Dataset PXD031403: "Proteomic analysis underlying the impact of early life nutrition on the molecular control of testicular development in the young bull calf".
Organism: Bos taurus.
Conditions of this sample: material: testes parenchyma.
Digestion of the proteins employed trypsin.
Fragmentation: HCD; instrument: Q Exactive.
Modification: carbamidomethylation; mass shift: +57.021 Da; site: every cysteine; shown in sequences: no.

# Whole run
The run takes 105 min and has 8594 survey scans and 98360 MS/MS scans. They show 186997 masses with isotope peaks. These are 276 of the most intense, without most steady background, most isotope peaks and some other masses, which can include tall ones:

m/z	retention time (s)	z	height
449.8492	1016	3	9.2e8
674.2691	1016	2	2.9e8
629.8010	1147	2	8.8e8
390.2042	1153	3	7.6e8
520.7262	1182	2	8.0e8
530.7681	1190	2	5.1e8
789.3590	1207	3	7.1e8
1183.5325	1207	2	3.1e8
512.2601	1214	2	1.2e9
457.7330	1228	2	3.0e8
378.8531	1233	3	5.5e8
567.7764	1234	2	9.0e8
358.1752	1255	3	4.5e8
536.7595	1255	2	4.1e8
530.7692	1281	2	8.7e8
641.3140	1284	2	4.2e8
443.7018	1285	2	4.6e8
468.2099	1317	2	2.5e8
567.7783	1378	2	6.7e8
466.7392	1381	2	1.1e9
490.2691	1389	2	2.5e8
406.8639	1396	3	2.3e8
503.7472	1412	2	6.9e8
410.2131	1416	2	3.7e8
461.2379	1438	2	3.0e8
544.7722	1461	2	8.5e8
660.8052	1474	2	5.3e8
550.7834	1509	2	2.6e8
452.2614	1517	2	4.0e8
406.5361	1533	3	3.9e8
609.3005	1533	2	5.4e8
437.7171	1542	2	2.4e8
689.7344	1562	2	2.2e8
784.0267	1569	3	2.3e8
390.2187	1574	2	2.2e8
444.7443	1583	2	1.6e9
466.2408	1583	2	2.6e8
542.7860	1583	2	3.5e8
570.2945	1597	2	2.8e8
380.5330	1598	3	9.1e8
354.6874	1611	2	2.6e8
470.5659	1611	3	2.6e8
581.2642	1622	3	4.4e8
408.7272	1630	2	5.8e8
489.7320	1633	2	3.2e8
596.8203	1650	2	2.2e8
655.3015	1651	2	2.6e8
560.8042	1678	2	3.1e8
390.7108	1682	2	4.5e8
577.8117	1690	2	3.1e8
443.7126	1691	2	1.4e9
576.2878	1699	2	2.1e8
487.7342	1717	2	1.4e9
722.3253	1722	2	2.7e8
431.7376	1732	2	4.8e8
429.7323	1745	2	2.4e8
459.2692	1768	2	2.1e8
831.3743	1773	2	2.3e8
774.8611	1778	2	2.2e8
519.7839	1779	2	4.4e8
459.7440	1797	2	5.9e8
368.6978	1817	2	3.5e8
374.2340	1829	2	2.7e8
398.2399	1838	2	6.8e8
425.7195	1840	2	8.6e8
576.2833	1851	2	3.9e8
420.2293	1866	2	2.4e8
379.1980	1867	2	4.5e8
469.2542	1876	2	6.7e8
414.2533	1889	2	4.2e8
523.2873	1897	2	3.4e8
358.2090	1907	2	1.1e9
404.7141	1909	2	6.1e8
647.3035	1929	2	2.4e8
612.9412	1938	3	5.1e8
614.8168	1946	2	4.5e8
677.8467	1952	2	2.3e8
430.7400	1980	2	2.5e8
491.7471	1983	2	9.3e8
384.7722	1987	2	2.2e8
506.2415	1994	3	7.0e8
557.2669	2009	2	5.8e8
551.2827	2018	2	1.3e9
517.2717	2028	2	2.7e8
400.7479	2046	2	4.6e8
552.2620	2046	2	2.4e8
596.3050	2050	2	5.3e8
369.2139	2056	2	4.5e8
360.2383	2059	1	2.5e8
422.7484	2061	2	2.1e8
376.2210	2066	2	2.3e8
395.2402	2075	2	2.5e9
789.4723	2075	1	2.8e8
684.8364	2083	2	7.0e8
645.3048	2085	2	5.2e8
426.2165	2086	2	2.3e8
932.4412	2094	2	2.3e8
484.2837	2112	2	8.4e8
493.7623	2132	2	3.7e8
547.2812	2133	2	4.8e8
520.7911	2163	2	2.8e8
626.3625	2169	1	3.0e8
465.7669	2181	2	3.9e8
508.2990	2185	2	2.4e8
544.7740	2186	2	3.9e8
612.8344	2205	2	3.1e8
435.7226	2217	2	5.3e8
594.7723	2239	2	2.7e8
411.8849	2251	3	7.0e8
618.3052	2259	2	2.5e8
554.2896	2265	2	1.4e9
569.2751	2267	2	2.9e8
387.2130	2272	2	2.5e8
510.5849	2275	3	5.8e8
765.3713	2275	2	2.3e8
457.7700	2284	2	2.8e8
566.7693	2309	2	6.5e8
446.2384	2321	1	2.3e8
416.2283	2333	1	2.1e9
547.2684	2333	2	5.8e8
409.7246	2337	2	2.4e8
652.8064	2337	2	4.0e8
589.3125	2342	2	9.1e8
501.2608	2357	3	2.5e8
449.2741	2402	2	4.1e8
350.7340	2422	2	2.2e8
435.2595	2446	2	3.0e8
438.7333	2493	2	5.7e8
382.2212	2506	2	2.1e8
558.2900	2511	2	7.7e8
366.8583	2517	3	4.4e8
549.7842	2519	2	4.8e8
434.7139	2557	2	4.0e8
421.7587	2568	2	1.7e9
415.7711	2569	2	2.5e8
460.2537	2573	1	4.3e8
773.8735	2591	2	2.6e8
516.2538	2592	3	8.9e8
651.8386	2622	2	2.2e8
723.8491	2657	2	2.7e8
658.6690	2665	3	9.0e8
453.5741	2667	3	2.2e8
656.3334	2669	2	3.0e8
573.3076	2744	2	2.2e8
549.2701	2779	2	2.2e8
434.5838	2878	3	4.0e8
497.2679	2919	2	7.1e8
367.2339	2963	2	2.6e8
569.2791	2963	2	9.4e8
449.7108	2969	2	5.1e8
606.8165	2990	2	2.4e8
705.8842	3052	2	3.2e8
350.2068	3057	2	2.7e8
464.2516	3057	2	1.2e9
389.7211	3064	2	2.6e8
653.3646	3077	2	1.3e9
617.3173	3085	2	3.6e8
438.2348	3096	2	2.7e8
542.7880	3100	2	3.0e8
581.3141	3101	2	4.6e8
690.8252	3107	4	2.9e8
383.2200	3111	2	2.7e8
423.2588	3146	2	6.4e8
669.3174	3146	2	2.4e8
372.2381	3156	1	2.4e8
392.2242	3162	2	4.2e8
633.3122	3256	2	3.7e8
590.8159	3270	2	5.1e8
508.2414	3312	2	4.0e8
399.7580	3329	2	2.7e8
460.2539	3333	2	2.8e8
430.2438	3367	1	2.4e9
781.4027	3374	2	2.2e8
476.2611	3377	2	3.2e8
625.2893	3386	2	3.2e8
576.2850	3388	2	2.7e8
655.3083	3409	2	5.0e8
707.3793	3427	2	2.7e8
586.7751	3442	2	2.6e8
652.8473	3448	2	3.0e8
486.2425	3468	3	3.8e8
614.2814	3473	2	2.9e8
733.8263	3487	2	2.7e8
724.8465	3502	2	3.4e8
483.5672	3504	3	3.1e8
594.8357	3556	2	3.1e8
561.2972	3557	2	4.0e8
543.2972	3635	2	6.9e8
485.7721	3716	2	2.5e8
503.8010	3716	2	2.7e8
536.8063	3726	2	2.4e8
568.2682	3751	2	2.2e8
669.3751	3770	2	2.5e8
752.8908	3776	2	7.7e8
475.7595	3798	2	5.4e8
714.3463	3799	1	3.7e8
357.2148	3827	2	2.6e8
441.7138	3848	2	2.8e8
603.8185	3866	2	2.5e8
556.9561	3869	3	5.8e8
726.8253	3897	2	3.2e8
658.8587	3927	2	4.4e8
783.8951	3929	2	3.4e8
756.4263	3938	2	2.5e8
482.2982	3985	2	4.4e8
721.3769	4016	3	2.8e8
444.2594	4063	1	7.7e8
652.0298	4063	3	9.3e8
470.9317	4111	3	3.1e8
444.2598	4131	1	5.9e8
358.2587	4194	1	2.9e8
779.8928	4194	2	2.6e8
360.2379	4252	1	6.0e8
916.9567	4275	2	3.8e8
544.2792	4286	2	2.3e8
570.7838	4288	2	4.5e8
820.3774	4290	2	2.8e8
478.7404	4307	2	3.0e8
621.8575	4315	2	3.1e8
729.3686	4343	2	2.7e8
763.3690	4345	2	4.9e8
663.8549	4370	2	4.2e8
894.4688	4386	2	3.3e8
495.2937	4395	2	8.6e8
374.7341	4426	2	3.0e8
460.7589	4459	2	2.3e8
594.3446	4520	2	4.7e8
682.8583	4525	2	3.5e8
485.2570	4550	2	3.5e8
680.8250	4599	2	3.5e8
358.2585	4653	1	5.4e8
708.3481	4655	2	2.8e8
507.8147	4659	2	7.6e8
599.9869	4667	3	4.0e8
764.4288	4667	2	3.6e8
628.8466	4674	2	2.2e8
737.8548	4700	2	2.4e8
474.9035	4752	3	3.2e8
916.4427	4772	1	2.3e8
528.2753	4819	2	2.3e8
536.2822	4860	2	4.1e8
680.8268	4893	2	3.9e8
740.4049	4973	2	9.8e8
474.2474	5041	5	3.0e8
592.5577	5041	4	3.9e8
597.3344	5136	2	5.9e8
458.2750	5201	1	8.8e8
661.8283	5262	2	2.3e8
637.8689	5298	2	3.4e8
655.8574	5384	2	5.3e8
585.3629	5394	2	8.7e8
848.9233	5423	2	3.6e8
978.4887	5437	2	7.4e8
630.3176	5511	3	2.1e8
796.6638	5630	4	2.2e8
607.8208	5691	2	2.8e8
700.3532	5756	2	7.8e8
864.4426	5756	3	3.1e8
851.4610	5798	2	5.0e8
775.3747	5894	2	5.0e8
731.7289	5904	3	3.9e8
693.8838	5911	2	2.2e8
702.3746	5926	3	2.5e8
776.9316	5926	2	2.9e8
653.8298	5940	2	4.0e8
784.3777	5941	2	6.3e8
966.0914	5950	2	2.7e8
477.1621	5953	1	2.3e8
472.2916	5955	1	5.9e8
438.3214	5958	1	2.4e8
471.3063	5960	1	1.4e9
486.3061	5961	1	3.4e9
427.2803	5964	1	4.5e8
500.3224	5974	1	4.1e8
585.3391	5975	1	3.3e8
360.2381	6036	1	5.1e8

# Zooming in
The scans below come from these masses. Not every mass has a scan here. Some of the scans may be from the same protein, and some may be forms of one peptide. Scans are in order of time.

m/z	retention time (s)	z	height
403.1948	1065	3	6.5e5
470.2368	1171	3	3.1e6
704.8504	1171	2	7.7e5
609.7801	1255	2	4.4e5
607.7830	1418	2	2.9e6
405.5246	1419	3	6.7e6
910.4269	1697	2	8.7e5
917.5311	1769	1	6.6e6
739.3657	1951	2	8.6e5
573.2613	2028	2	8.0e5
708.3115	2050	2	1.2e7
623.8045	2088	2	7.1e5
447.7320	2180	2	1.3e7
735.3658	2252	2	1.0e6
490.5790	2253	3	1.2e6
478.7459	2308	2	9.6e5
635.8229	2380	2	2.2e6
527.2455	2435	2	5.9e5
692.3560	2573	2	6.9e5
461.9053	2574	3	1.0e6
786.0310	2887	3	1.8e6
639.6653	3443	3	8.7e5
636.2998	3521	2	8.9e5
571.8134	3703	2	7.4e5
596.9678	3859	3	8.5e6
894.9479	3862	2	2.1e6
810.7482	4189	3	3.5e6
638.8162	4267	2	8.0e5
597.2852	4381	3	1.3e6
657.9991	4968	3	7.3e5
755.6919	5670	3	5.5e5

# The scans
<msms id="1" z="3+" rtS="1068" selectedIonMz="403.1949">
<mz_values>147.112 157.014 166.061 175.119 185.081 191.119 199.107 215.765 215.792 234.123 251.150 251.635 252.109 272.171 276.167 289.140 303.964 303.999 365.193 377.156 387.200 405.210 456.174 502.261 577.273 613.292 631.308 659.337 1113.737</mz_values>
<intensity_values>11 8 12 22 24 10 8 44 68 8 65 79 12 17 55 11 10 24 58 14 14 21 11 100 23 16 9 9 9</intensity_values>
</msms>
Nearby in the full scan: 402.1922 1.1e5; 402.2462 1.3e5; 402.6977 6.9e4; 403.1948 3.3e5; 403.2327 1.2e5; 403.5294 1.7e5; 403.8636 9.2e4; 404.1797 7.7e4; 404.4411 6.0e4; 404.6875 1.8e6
Candidates:
1) IHNPDEPETR (99%)
Protein: C2 calcium dependent domain containing 5 (C2CD5, A0A3Q1LJS6)
Assignments: 175.119 y1; 251.150 b2; 251.635 y4²⁺; 252.109 int HN; 276.167 y2; 289.140 b5²⁺; 365.193 b3; 387.200 y3-H2O; 405.210 y3; 456.174 int NPDE; 502.261 y4; 577.273 b5; 613.292 y5-H2O; 631.308 y5

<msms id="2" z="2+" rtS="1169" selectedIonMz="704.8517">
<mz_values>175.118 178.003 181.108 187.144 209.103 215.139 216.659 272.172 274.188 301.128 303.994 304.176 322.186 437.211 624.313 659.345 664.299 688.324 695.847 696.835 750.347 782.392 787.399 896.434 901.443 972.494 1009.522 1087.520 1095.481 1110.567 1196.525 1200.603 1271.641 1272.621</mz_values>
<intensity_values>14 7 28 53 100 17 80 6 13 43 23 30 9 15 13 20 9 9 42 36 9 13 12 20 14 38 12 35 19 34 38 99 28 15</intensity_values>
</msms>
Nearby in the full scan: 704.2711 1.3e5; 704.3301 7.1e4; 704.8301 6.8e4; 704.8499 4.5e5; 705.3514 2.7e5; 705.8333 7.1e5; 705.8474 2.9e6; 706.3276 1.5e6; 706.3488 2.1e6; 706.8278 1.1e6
Candidates:
1) HALDANQGTATGPR (99%)
Protein: Pyruvate dehydrogenase protein X component (PDHX, P22439)
Assignments: 175.118 y1; 181.108 a2; 209.103 b2; 272.172 y2; 304.176 b3-H2O; 322.186 b3; 437.211 b4; 659.345 y7; 695.847 prec-H2O²⁺; 750.347 b7; 787.399 y8; 901.443 y9; 972.494 y10; 1087.520 y11; 1200.603 y12; 1271.641 y13

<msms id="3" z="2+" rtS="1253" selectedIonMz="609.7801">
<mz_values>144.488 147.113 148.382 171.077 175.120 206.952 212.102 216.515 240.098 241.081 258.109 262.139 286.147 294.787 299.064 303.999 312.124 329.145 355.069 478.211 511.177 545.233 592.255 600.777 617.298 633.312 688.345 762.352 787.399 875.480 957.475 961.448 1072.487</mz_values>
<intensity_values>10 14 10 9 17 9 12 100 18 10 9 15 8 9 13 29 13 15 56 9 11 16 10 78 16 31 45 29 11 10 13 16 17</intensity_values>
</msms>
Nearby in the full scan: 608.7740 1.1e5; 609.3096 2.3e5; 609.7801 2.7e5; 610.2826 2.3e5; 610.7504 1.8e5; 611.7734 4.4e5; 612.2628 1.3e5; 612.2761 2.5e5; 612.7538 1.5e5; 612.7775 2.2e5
Candidates:
1) QEAQEACNLR (99%)
Protein: C-type lectin domain family 14 member A (CLEC14A, Q148M5)
Assignments: 175.120 y1; 240.098 b2-H2O; 241.081 b2-NH3; 258.109 b2; 312.124 b3-NH3; 329.145 b3; 600.777 prec-H2O²⁺; 633.312 y5; 762.352 y6; 961.448 y8; 1072.487 y9-H2O

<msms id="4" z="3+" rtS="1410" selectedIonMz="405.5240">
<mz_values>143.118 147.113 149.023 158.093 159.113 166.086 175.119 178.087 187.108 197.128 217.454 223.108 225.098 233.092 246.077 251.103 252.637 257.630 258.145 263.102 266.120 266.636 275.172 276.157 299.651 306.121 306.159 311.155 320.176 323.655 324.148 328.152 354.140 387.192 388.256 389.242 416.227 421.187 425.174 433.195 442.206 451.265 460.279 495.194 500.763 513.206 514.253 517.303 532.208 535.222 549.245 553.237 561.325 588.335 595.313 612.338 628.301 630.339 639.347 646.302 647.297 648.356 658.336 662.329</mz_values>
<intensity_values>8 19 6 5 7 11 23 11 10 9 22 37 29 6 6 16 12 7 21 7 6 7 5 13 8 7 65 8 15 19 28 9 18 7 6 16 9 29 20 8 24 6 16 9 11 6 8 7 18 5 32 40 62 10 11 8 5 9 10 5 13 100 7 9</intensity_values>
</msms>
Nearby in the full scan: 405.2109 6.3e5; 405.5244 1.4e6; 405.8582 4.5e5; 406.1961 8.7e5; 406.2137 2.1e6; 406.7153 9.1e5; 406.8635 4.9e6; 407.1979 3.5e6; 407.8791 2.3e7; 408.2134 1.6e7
Candidates:
1) SHEAQIQDMR (99%)
Protein: Myosin-10 (MYH10, Q27991)
Assignments: 158.093 y1-NH3; 175.119 y1; 225.098 b2; 266.120 y4-H2O²⁺; 306.159 y2; 354.140 b3; 421.187 y3; 425.174 b4; 535.222 b5-H2O; 549.245 y4; 553.237 b5; 662.329 y5

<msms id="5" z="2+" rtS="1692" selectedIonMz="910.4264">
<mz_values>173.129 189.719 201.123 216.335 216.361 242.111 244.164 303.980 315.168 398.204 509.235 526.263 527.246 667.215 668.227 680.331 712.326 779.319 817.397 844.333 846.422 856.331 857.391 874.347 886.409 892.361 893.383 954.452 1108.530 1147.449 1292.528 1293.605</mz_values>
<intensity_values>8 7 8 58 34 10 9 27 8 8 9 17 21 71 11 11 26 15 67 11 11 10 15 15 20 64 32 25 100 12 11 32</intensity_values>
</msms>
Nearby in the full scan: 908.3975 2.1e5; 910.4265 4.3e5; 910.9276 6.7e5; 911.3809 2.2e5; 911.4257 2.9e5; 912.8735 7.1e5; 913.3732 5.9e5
Candidates:
1) GEP[Oxidation]GAVGQPGPPGPSGEEGK (35%)
Protein: Collagen alpha-2(I) chain (COL1A2, P02465), if the peptide is right
Assignments: 242.111 int P[Oxidation]GA; 315.168 y3-H2O; 398.204 int P[Oxidation]GAVG; 509.235 b6-H2O; 526.263 int P[Oxidation]GAVGQ; 527.246 b6; 712.326 b8; 817.397 y18²⁺; 857.391 y9; 954.452 y10; 1108.530 y12; 1293.605 y14

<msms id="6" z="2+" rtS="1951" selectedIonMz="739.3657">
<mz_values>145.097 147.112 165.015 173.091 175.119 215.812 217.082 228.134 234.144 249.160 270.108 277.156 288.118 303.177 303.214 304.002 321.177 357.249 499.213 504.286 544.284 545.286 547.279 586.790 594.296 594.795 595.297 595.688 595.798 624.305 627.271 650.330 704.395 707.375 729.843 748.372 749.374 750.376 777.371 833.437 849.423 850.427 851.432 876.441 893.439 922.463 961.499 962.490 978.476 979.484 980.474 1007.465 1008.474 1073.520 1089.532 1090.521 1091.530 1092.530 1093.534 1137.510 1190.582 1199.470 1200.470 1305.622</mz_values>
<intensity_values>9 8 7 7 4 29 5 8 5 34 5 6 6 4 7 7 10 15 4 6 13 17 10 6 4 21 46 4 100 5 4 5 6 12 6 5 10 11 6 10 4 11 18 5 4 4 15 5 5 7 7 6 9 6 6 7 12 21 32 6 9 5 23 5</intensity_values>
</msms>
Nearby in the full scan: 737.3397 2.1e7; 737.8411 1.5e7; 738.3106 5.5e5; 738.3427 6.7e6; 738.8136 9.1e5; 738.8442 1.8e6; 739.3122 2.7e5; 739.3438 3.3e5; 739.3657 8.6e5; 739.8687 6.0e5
Candidates:
1) TADTQQETVM[Oxidation]PLK (99%)
Protein: Caldesmon 1 (CALD1, A0AAA9TRW0)
Assignments: 145.097 a2; 147.112 y1; 173.091 b2; 270.108 b3-H2O; 288.118 b3; 357.249 y3; 499.213 b5-H2O; 504.286 y4; 545.286 y9²⁺; 595.798 y10²⁺; 627.271 b6-H2O; 704.395 y6; 833.437 y7; 961.499 y8; 1305.622 y11

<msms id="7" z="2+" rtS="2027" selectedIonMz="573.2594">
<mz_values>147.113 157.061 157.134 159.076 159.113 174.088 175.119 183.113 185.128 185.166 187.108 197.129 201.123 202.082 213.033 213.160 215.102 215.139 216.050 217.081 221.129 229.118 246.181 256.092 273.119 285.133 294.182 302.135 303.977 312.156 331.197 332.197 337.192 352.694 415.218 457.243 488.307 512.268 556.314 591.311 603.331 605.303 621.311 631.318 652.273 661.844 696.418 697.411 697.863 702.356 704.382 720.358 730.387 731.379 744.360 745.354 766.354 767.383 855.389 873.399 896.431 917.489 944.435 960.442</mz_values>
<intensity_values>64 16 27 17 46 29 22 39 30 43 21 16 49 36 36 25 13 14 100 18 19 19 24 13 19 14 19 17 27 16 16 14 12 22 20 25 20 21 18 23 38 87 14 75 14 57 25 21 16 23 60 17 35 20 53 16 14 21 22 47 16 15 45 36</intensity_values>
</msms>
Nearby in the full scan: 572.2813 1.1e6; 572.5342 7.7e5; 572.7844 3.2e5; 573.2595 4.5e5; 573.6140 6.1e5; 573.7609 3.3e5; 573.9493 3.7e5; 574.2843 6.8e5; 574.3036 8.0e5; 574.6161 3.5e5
Candidates:
1) NSAEGTEYFK (99%)
Protein: WASH complex subunit 4 (WASHC4, A0A3Q1MJ20)
Assignments: 147.113 y1; 174.088 a2; 202.082 b2; 256.092 b3-NH3; 273.119 b3; 294.182 y2; 457.243 y3; 744.360 y6; 855.389 y7-H2O; 873.399 y7; 944.435 y8
Apparently also in the isolation window: VDSLVGSGPASR [z=2] - 175.119 y1; 215.102 b2; 302.135 b3; 415.218 b4; 631.318 y7; 730.387 y8

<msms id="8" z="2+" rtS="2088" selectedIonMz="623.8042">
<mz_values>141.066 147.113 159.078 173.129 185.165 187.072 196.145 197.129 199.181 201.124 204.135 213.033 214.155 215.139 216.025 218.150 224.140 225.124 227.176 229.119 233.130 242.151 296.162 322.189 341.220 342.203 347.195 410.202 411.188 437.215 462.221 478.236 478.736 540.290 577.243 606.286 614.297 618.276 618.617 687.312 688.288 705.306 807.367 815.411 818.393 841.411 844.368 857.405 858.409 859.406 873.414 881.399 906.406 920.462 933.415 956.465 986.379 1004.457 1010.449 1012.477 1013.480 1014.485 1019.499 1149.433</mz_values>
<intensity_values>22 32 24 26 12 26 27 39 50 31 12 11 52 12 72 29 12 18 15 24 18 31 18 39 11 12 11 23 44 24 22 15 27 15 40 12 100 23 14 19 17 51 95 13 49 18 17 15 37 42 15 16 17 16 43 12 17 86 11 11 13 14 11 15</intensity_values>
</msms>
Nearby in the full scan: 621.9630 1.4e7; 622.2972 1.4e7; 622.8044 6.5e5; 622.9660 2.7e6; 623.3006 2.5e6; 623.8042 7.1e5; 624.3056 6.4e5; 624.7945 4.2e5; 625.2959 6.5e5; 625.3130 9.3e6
Candidates:
1) QLADLQDDEAK as its M+1 isotope (99%)
Protein: Cingulin like 1 (CGNL1, G5E5V6)
Assignments: 147.113 y1; 159.078 int AD-CO; 187.072 int AD; 201.124 y2-NH3; 214.155 a2; 218.150 y2; 224.140 b2-H2O; 225.124 b2-NH3; 229.119 int DL; 242.151 b2; 296.162 b3-NH3; 347.195 y3; 410.202 b4-H2O; 411.188 b4-NH3; 462.221 y4; 577.243 y5; 614.297 prec-H2O²⁺; 705.306 y6; 818.393 y7; 881.399 b8-H2O; 933.415 y8; 1004.457 y9; 1010.449 b9-H2O

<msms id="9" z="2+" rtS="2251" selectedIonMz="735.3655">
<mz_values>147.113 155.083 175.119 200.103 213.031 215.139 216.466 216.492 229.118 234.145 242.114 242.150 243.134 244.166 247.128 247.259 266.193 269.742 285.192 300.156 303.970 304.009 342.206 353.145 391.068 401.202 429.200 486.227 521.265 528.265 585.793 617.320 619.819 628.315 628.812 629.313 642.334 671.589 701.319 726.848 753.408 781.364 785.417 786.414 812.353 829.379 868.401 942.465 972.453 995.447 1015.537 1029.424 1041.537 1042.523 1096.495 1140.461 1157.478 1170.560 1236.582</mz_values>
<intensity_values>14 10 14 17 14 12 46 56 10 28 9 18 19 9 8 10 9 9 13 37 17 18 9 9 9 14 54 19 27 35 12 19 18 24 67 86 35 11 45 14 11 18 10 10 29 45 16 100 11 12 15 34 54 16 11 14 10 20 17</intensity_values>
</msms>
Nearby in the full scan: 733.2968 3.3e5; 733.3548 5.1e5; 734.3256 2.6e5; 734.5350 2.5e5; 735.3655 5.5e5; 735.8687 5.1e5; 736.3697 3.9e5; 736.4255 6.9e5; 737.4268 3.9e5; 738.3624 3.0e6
Candidates:
1) ADLEVLQSQHDSK (99%)
Protein: Cingulin like 1 (CGNL1, G5E5V6)
Assignments: 147.113 y1; 215.139 int LE-CO; 229.118 int DL; 234.145 y2; 242.150 int LQ; 243.134 int LE; 300.156 b3; 401.202 a4; 429.200 b4; 486.227 y4; 521.265 y9²⁺; 528.265 b5; 585.793 y10²⁺; 642.334 y11²⁺; 701.319 y6; 726.848 prec-NH3²⁺; 812.353 y7-NH3; 829.379 y7; 942.465 y8; 1041.537 y9; 1170.560 y10; 1236.582 b11

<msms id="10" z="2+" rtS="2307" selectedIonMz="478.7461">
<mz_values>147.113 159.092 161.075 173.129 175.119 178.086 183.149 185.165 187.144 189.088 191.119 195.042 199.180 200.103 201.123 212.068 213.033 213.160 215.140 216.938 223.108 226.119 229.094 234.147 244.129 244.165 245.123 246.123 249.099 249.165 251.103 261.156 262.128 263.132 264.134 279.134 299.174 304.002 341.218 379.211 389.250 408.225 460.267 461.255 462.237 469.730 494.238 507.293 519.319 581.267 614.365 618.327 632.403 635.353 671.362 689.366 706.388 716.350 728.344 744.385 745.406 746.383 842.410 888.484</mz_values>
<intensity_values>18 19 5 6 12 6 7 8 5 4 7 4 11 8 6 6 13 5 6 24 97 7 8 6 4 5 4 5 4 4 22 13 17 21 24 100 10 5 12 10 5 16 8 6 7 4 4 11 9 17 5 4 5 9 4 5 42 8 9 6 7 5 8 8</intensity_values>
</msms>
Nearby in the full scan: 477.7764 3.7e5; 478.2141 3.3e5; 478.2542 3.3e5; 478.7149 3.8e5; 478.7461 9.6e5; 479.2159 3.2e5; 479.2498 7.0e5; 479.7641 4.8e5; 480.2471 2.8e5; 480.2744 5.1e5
Candidates:
1) SYAQVFNK (99%)
Protein: eIF5-mimic protein 1 (BZW2, A0AAA9RSW0)
Assignments: 147.113 y1; 223.108 a2; 244.129 y2-NH3; 251.103 b2; 261.156 y2; 299.174 int AQV; 408.225 y3; 462.237 int YAQV; 507.293 y4; 618.327 y5-NH3; 635.353 y5; 689.366 y6-NH3; 706.388 y6

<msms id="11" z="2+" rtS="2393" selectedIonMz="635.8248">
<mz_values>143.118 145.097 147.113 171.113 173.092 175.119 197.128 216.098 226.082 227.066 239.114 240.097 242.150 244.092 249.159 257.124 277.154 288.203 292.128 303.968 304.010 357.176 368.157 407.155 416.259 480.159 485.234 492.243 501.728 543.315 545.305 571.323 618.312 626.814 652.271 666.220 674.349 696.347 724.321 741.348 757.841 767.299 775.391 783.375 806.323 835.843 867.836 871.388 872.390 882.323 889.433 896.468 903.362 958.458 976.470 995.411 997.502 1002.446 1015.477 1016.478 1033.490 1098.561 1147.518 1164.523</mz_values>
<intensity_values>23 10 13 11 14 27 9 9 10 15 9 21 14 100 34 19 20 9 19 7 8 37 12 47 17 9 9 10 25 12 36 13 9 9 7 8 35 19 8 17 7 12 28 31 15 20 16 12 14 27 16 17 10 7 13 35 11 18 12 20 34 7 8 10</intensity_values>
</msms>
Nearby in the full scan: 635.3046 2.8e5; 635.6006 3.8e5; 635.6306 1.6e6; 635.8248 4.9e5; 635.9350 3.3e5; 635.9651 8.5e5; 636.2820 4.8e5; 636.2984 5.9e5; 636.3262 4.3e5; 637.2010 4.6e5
Candidates:
1) TATTLSPEHWK (90%)
Protein: Chromosome alignment-maintaining phosphoprotein 1 (CHAMP1, A0AAA9T9D3)
Assignments: 145.097 a2; 147.113 y1; 173.092 b2; 357.176 b4-H2O; 626.814 prec-H2O²⁺; 696.347 y5; 783.375 y6; 896.468 y7; 997.502 y8; 1098.561 y9

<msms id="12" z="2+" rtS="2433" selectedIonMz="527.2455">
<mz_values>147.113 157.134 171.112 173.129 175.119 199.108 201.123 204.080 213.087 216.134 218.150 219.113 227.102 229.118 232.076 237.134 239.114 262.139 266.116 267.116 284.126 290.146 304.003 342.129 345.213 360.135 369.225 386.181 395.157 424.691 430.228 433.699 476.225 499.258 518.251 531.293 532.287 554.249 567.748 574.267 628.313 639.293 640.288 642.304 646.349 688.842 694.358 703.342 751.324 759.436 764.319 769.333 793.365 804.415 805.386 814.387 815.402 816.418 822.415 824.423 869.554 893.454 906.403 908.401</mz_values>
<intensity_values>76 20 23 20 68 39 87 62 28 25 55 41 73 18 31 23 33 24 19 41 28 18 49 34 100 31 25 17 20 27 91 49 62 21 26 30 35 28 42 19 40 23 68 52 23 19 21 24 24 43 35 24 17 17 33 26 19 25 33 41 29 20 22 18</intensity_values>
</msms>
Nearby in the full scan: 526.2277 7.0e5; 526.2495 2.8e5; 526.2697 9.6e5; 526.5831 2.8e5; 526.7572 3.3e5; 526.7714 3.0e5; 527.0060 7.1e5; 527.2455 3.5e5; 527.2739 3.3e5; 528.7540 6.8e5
Candidates:
1) CAQYWPTK (99%)
Protein: Tyrosine-protein phosphatase non-receptor type (PTPN2, A0AAA9TAZ9)
Assignments: 147.113 y1; 204.080 a2; 232.076 b2; 345.213 y3; 360.135 b3; 531.293 y4; 694.358 y5; 805.386 y6-NH3; 822.415 y6; 893.454 y7

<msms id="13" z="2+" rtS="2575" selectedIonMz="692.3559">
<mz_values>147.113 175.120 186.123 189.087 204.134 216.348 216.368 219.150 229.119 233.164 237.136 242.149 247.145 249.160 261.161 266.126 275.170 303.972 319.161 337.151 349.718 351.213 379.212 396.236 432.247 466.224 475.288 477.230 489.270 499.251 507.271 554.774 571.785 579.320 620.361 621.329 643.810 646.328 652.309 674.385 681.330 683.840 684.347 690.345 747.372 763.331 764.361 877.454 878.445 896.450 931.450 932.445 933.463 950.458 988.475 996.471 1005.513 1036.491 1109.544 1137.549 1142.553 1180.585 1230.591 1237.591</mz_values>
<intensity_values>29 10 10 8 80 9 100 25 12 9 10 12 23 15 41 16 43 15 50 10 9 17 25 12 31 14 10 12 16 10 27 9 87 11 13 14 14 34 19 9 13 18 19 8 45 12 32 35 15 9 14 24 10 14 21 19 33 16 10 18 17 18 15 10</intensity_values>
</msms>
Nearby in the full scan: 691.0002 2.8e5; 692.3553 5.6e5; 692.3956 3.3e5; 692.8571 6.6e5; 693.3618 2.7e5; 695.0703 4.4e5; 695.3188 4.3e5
Candidates:
1) AAVHQLCQ[Deamidated]SLAGK (99%)
Protein: Dihydropteridine reductase (QDPR, Q3T0Z7)
Assignments: 147.113 y1; 186.123 y2-H2O; 204.134 y2; 237.136 int VH; 242.149 b3; 266.126 int HQ; 275.170 y3; 351.213 a4; 379.212 b4; 475.288 y5; 507.271 b5; 571.785 y10²⁺; 620.361 b6; 621.329 y11²⁺; 683.840 prec-NH3²⁺; 684.347 prec-NH3²⁺ M+1; 764.361 y7; 877.454 y8; 988.475 y9-NH3; 996.471 b9; 1005.513 y9; 1109.544 b10; 1142.553 y10; 1180.585 b11; 1237.591 b12

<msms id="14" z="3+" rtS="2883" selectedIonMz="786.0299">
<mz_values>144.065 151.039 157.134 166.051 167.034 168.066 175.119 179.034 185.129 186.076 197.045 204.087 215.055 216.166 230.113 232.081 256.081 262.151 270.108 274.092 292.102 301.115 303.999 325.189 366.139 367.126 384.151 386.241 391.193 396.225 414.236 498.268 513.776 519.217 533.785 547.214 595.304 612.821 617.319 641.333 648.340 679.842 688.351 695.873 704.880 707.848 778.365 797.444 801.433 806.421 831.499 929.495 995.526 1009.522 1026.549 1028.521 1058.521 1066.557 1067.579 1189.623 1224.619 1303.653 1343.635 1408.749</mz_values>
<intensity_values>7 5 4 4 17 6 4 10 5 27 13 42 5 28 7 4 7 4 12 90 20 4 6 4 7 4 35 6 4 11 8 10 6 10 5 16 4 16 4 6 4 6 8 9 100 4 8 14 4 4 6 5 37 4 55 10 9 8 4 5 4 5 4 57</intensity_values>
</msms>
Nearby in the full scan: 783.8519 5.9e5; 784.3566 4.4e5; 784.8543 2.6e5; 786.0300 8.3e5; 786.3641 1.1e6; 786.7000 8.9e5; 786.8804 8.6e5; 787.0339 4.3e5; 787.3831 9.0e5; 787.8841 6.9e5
Candidates:
1) LAGTAPSGIHLESR + O-linked sugar of composition HexNAc1Hex1NeuAc2 (+947.323 Da) (site open) (90%)
Protein: Solute carrier family 52, riboflavin transporter, member 3 (SLC52A3, Q5E9R1)
Assignments: 144.065 oxonium HexNAc fragment; 157.134 a2; 168.066 oxonium HexNAc-2H2O; 175.119 y1; 185.129 b2; 186.076 oxonium HexNAc-H2O; 204.087 oxonium HexNAc; 230.113 int AGT; 262.151 y2; 274.092 oxonium NeuAc-H2O; 292.102 oxonium NeuAc; 325.189 b4-H2O; 366.139 oxonium HexHexNAc; 386.241 a5; 391.193 y3; 396.225 b5-H2O; 414.236 b5; 498.268 y9²⁺; 533.785 y10²⁺; 612.821 y12²⁺; 641.333 y5; 648.340 y13²⁺; 704.880 Y0²⁺; 806.421 Y1²⁺; 995.526 y9; 1066.557 y10; 1224.619 y12; 1408.749 Y0

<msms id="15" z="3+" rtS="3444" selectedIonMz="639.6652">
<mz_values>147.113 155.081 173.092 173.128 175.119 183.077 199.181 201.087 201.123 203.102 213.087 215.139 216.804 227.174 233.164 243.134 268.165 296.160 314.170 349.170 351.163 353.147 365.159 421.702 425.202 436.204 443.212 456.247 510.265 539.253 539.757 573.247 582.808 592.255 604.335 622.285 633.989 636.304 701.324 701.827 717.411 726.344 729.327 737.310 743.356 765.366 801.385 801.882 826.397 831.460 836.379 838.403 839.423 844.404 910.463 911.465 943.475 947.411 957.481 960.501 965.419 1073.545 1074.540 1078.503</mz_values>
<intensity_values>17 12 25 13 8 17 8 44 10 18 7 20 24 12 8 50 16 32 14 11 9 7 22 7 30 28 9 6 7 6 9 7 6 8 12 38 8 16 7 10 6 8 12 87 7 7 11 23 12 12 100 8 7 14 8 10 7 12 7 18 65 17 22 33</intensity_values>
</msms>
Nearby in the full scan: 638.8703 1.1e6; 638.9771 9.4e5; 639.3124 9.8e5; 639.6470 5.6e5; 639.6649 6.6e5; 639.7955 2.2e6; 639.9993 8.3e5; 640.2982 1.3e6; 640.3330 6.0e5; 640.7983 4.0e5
Candidates:
1) KVDDDLGTIENLEEAKK (90%)
Protein: Myosin-10 (MYH10, Q27991)
Assignments: 147.113 y1; 573.247 b5; 604.335 y5; 633.989 prec-NH3³⁺; 717.411 y6; 726.344 b7-NH3; 743.356 b7; 826.397 b8-H2O; 831.460 y7; 844.404 b8; 943.475 y8-NH3; 957.481 b9; 960.501 y8
Apparently also in the isolation window: EALEVDWSSDK [z=2] - 201.087 b2; 314.170 b3; 349.170 y3; 436.204 y4; 443.212 b4; 622.285 y5; 737.310 y6; 836.379 y7; 965.419 y8; 1078.503 y9

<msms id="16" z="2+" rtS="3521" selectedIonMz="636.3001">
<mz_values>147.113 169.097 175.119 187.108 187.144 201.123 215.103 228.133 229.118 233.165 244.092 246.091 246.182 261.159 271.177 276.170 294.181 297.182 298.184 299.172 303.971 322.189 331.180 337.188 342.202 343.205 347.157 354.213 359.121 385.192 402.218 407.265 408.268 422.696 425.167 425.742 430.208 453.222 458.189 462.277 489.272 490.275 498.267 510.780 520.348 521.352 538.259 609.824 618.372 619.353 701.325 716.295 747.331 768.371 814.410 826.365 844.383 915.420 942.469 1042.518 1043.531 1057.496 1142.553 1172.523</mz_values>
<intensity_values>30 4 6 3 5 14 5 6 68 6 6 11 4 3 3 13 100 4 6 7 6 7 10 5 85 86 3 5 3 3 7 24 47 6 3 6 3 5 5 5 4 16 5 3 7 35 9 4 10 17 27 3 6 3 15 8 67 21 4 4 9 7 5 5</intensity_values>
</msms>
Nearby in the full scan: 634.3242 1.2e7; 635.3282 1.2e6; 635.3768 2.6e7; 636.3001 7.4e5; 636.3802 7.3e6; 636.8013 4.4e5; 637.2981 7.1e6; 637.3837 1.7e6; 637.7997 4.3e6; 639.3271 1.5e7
Candidates:
1) VDDQIYSEFR (90%)
Protein: Polysaccharide biosynthesis domain containing 1 (PBDC1, F1MV85)
Assignments: 175.119 y1; 187.108 a2; 215.103 b2; 322.189 y2; 458.189 b4; 538.259 y4; 701.325 y5; 814.410 y6; 942.469 y7; 1057.496 y8; 1172.523 y9
Apparently also in the isolation window: MGGLAPPDDSWK [z=2] - 147.113 y1; 246.091 b3; 747.331 y6; 844.383 y7; 915.420 y8; 1142.553 y11

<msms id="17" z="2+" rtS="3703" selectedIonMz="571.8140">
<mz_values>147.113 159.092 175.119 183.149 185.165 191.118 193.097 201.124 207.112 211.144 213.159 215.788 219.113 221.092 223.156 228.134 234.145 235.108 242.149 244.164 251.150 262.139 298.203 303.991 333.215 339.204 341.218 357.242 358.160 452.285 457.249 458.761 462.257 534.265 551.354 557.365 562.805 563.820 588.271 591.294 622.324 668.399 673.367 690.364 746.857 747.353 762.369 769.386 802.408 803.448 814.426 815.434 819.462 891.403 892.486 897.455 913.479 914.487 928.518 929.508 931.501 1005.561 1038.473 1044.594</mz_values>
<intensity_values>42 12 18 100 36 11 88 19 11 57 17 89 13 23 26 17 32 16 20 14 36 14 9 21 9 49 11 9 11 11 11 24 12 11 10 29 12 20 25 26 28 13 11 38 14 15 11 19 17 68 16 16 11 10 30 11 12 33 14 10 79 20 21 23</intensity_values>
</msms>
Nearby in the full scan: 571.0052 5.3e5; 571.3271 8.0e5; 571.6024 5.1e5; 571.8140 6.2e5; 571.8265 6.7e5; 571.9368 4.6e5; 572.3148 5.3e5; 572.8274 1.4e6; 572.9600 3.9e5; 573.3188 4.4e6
Candidates:
1) HLEELFQVK (90%)
Protein: Cingulin like 1 (CGNL1, G5E5V6)
Assignments: 147.113 y1; 223.156 a2; 251.150 b2; 562.805 prec-H2O²⁺; 622.324 b5; 769.386 b6; 892.486 y7; 897.455 b7; 1005.561 y8

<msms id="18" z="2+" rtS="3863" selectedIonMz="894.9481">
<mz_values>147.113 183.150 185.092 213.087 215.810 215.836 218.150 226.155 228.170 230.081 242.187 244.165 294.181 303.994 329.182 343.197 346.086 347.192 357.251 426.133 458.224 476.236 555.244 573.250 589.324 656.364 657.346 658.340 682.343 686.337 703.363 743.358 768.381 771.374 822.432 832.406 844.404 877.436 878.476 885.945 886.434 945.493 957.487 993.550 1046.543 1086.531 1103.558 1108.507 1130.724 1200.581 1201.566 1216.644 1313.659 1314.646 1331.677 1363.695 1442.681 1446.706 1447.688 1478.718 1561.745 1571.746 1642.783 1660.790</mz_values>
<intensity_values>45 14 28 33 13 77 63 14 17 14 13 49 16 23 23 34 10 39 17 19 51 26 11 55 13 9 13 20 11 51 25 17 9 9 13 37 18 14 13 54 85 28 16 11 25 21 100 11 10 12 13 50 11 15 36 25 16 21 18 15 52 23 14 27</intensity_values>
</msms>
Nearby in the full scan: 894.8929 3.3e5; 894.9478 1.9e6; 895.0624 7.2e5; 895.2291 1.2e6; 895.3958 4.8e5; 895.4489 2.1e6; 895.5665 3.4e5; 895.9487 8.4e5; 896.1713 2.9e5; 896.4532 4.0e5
Against scan 15, this peptide measures about 128.09 Da lighter. The peaks in common include that scan's b5, b7, b8, b9 and y1. Moved by the same mass: scan 15's y5 to 476.236 (y4 here), y6 to 589.324 (y5 here), y7 to 703.363 (y6 here), y8 to 832.406 (y7 here).
Candidates:
1) KVDDDLGTIENLEEAK (99%)
Protein: Myosin-10 (MYH10, Q27991)
Assignments: 147.113 y1; 218.150 y2; 228.170 b2; 329.182 y3-H2O; 343.197 b3; 346.086 int DDD; 347.192 y3; 458.224 b4; 476.236 y4; 555.244 b5-H2O; 573.250 b5; 589.324 y5; 658.340 a6; 686.337 b6; 703.363 y6; 743.358 b7; 832.406 y7; 844.404 b8; 885.945 prec-H2O²⁺; 886.434 prec-NH3²⁺; 945.493 y8; 957.487 b9; 1046.543 y9; 1086.531 b10; 1103.558 y10; 1200.581 b11; 1216.644 y11; 1313.659 b12; 1314.646 y12-NH3; 1331.677 y12; 1446.706 y13; 1571.746 b14; 1642.783 b15; 1660.790 y15

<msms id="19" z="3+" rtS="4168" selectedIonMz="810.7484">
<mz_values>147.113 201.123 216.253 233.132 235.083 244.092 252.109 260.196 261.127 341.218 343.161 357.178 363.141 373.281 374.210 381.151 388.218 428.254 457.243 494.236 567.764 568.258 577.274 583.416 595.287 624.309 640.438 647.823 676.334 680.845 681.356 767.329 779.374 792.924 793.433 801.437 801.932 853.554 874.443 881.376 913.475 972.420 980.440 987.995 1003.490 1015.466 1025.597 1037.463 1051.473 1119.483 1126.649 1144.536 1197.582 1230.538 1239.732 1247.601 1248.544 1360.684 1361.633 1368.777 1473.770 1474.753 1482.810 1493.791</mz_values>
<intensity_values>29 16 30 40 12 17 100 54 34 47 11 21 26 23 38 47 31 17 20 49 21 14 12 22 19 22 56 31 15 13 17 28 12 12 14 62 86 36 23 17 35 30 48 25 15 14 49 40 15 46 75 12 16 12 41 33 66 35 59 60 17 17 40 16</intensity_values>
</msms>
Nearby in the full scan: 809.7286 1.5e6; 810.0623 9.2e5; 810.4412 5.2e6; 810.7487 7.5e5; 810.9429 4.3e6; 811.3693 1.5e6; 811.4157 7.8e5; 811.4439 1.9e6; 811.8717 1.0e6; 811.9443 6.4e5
Candidates:
1) GEVGLP[Oxidation]GLSGPVGPP[Oxidation]GNP[Oxidation]GANGLP[Oxidation]GAK (35%)
Protein: Collagen alpha-2(I) chain (COL1A2, P02465), if the peptide is right
Assignments: 147.113 y1; 201.123 y2-NH3; 343.161 b4; 388.218 y4; 457.243 y10²⁺; 647.823 y14²⁺; 676.334 y15²⁺; 913.475 y10; 987.995 y22²⁺; 1197.582 y13

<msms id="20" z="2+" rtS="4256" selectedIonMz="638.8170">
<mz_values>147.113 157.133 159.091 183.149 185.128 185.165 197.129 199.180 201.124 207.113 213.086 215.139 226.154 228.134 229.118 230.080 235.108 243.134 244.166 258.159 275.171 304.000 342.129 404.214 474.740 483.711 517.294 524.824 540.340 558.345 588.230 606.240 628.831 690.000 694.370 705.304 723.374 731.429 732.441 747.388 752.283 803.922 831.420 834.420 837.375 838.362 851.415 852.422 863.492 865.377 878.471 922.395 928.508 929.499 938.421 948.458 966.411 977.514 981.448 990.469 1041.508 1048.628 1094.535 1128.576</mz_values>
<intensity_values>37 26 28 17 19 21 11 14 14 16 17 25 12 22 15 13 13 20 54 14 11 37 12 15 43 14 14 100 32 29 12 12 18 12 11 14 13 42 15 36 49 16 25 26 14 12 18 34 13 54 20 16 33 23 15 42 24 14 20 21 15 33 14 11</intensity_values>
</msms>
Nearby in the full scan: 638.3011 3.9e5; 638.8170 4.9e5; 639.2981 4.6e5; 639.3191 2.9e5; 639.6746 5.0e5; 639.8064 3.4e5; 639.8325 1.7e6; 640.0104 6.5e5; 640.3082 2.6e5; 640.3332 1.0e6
Candidates:
1) FSYM[Oxidation]TIIEGAK as its M+1 isotope (90%)
Protein: Tyrosine-protein phosphatase non-receptor type (PTPN2, A0AAA9TAZ9)
Assignments: 147.113 y1; 201.124 y2-NH3; 207.113 a2; 235.108 b2; 275.171 y3; 404.214 y4; 517.294 y5; 731.429 y7; 878.471 y8; 1041.508 y9; 1128.576 y10

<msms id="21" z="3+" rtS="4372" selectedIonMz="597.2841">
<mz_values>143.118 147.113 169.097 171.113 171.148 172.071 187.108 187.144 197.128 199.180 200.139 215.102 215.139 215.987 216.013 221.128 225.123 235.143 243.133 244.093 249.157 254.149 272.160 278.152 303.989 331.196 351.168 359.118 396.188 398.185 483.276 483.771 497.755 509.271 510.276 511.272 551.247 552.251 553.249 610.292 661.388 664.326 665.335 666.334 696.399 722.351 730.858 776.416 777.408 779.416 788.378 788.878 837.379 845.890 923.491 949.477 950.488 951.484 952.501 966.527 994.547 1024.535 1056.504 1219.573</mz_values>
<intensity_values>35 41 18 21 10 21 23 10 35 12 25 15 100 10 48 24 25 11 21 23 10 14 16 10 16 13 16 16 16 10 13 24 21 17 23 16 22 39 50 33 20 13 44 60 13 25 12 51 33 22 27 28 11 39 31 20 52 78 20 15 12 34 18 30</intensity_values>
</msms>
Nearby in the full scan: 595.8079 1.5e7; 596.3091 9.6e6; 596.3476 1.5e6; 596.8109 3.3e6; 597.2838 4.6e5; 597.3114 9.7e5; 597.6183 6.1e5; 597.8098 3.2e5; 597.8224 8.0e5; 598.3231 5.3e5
Relative to scan 16, this peptide measures about 518.24 Da heavier. The peaks in common include that scan's b2. Moved by the same mass: that scan's y4 to 1056.504 (y8 here), y5 to 1219.573 (y9 here).
Candidates:
1) VDDQIYSEFRENFK (90%)
Protein: Polysaccharide biosynthesis domain containing 1 (PBDC1, F1MV85)
Assignments: 147.113 y1; 187.108 a2; 215.102 b2; 359.118 int DDQ; 610.292 y9²⁺; 722.351 y11-NH3²⁺; 730.858 y11²⁺; 788.378 y12²⁺; 788.878 y12²⁺ M+1; 837.379 y13-NH3²⁺; 845.890 y13²⁺; 951.484 y7-H2O; 1056.504 y8; 1219.573 y9
Apparently also in the isolation window: GITFDSGGISIK [z=2] - 171.113 b2; 272.160 b3; 661.388 y7; 776.416 y8; 1024.535 y10

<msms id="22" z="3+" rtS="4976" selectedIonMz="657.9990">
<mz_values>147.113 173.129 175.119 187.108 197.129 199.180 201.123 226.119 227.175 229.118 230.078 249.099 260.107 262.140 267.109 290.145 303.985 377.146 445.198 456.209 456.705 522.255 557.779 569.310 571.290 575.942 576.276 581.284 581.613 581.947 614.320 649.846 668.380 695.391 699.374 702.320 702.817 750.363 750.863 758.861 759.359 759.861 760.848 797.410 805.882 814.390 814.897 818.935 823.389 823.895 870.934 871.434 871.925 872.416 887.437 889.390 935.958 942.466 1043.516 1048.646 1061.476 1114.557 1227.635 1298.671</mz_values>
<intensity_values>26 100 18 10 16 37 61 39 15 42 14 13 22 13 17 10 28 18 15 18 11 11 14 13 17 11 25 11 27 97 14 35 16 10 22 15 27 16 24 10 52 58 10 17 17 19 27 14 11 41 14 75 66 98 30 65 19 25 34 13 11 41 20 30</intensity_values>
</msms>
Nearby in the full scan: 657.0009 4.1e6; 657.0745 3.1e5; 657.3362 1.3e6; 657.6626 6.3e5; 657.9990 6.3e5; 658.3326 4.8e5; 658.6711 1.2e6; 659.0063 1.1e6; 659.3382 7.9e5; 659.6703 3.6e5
Candidates:
1) VCPVLVELTAPDSNDDVK as its M+1 isotope (90%)
Protein: Serine/threonine-protein phosphatase 4 regulatory subunit 1 (PPP4R1, A0AAA9RZ41)
Assignments: 147.113 y1; 260.107 b2; 445.198 y8²⁺; 569.310 b5; 668.380 b6; 889.390 y8; 1061.476 y10

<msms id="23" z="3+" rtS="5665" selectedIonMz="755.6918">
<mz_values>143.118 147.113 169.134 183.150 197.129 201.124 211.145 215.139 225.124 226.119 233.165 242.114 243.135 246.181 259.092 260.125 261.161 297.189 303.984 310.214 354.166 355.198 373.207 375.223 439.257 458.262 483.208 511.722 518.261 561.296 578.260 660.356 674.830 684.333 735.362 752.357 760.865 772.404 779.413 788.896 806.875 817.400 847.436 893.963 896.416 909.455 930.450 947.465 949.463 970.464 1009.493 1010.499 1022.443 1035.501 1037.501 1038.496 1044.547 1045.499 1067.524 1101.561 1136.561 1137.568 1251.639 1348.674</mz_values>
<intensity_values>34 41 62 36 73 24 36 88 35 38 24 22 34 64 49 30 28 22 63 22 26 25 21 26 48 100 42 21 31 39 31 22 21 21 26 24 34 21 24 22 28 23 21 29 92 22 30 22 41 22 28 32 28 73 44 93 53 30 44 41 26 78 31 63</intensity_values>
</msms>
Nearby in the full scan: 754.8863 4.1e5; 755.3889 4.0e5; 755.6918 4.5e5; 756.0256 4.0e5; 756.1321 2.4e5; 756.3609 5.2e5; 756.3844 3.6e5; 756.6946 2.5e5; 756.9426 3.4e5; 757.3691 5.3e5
Candidates:
1) ELEEMIENLEPHIDDPDVK (90%)
Protein: Serine/threonine-protein phosphatase 4 regulatory subunit 1 (PPP4R1, A0AAA9RZ41)
Assignments: 147.113 y1; 215.139 a2; 225.124 b2-H2O; 243.135 b2; 246.181 y2; 354.166 b3-H2O; 458.262 y4; 483.208 b4-H2O; 518.261 y9²⁺; 578.260 int PHIDD; 752.357 y13-NH3²⁺; 760.865 y13²⁺; 817.400 y14²⁺; 947.465 y16²⁺; 1035.501 y9
Apparently also in the isolation window: TGTLVEEAFWIDK [z=2] - 260.125 b3; 373.207 b4; 375.223 y3; 779.413 y6; 1037.501 y8; 1136.561 y9

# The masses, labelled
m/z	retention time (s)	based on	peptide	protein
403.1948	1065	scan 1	IHNPDEPETR	C2CD5
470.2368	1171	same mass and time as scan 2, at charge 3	HALDANQGTATGPR	PDHX
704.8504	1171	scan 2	HALDANQGTATGPR	PDHX
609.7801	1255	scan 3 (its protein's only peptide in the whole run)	QEAQEACNLR	CLEC14A (rests on one peptide)
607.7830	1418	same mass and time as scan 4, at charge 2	SHEAQIQDMR	MYH10
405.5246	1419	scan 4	SHEAQIQDMR	MYH10
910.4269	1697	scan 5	GEP[Oxidation]GAVGQPGPPGPSGEEGK (only a guess)	COL1A2, if the peptide is right
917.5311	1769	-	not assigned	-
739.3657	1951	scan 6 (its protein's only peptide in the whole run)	TADTQQETVM[Oxidation]PLK	CALD1 (rests on one peptide)
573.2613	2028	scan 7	NSAEGTEYFK	WASHC4
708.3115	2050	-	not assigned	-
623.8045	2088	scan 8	QLADLQDDEAK as its M+1 isotope	CGNL1
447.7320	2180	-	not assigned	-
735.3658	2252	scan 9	ADLEVLQSQHDSK	CGNL1
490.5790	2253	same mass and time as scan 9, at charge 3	ADLEVLQSQHDSK	CGNL1
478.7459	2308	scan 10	SYAQVFNK	BZW2
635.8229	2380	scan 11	TATTLSPEHWK	CHAMP1
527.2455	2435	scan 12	CAQYWPTK	PTPN2
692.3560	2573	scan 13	AAVHQLCQ[Deamidated]SLAGK	QDPR
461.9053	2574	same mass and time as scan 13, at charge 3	AAVHQLCQ[Deamidated]SLAGK	QDPR
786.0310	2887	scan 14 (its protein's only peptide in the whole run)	LAGTAPSGIHLESR with O-linked sugar of composition HexNAc1Hex1NeuAc2 (+947.323 Da); the site is not settled	SLC52A3 (rests on one peptide)
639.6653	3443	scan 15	KVDDDLGTIENLEEAKK	MYH10
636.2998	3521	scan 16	VDDQIYSEFR	PBDC1
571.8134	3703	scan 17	HLEELFQVK	CGNL1
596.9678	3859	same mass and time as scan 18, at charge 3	KVDDDLGTIENLEEAK	MYH10
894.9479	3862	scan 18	KVDDDLGTIENLEEAK	MYH10
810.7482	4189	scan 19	GEVGLP[Oxidation]GLSGPVGPP[Oxidation]GNP[Oxidation]GANGLP[Oxidation]GAK (only a guess)	COL1A2, if the peptide is right
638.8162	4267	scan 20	FSYM[Oxidation]TIIEGAK as its M+1 isotope	PTPN2
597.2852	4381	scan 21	VDDQIYSEFRENFK	PBDC1
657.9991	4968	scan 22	VCPVLVELTAPDSNDDVK as its M+1 isotope	PPP4R1
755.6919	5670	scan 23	ELEEMIENLEPHIDDPDVK	PPP4R1

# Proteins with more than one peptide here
- Scans 4, 15 and 18: 3 peptides of Myosin-10 (MYH10, Q27991). These scans cover residues 1189-1198 and 1379-1395 of its 1976 residues.
- Scans 8, 9 and 17: 3 peptides of Cingulin like 1 (CGNL1, G5E5V6). These scans cover residues 640-652, 673-681 and 842-852 of its 1293 residues.
- Scans 12 and 20: 2 peptides of Tyrosine-protein phosphatase non-receptor type (PTPN2, A0AAA9TAZ9). These scans cover residues 123-130 and 268-278 of its 416 residues.
- Scans 16 and 21: 2 peptides of Polysaccharide biosynthesis domain containing 1 (PBDC1, F1MV85). These scans cover residues 67-80 of its 219 residues.
- Scans 22 and 23: 2 peptides of Serine/threonine-protein phosphatase 4 regulatory subunit 1 (PPP4R1, A0AAA9RZ41). These scans cover residues 192-209 and 520-538 of its 956 residues.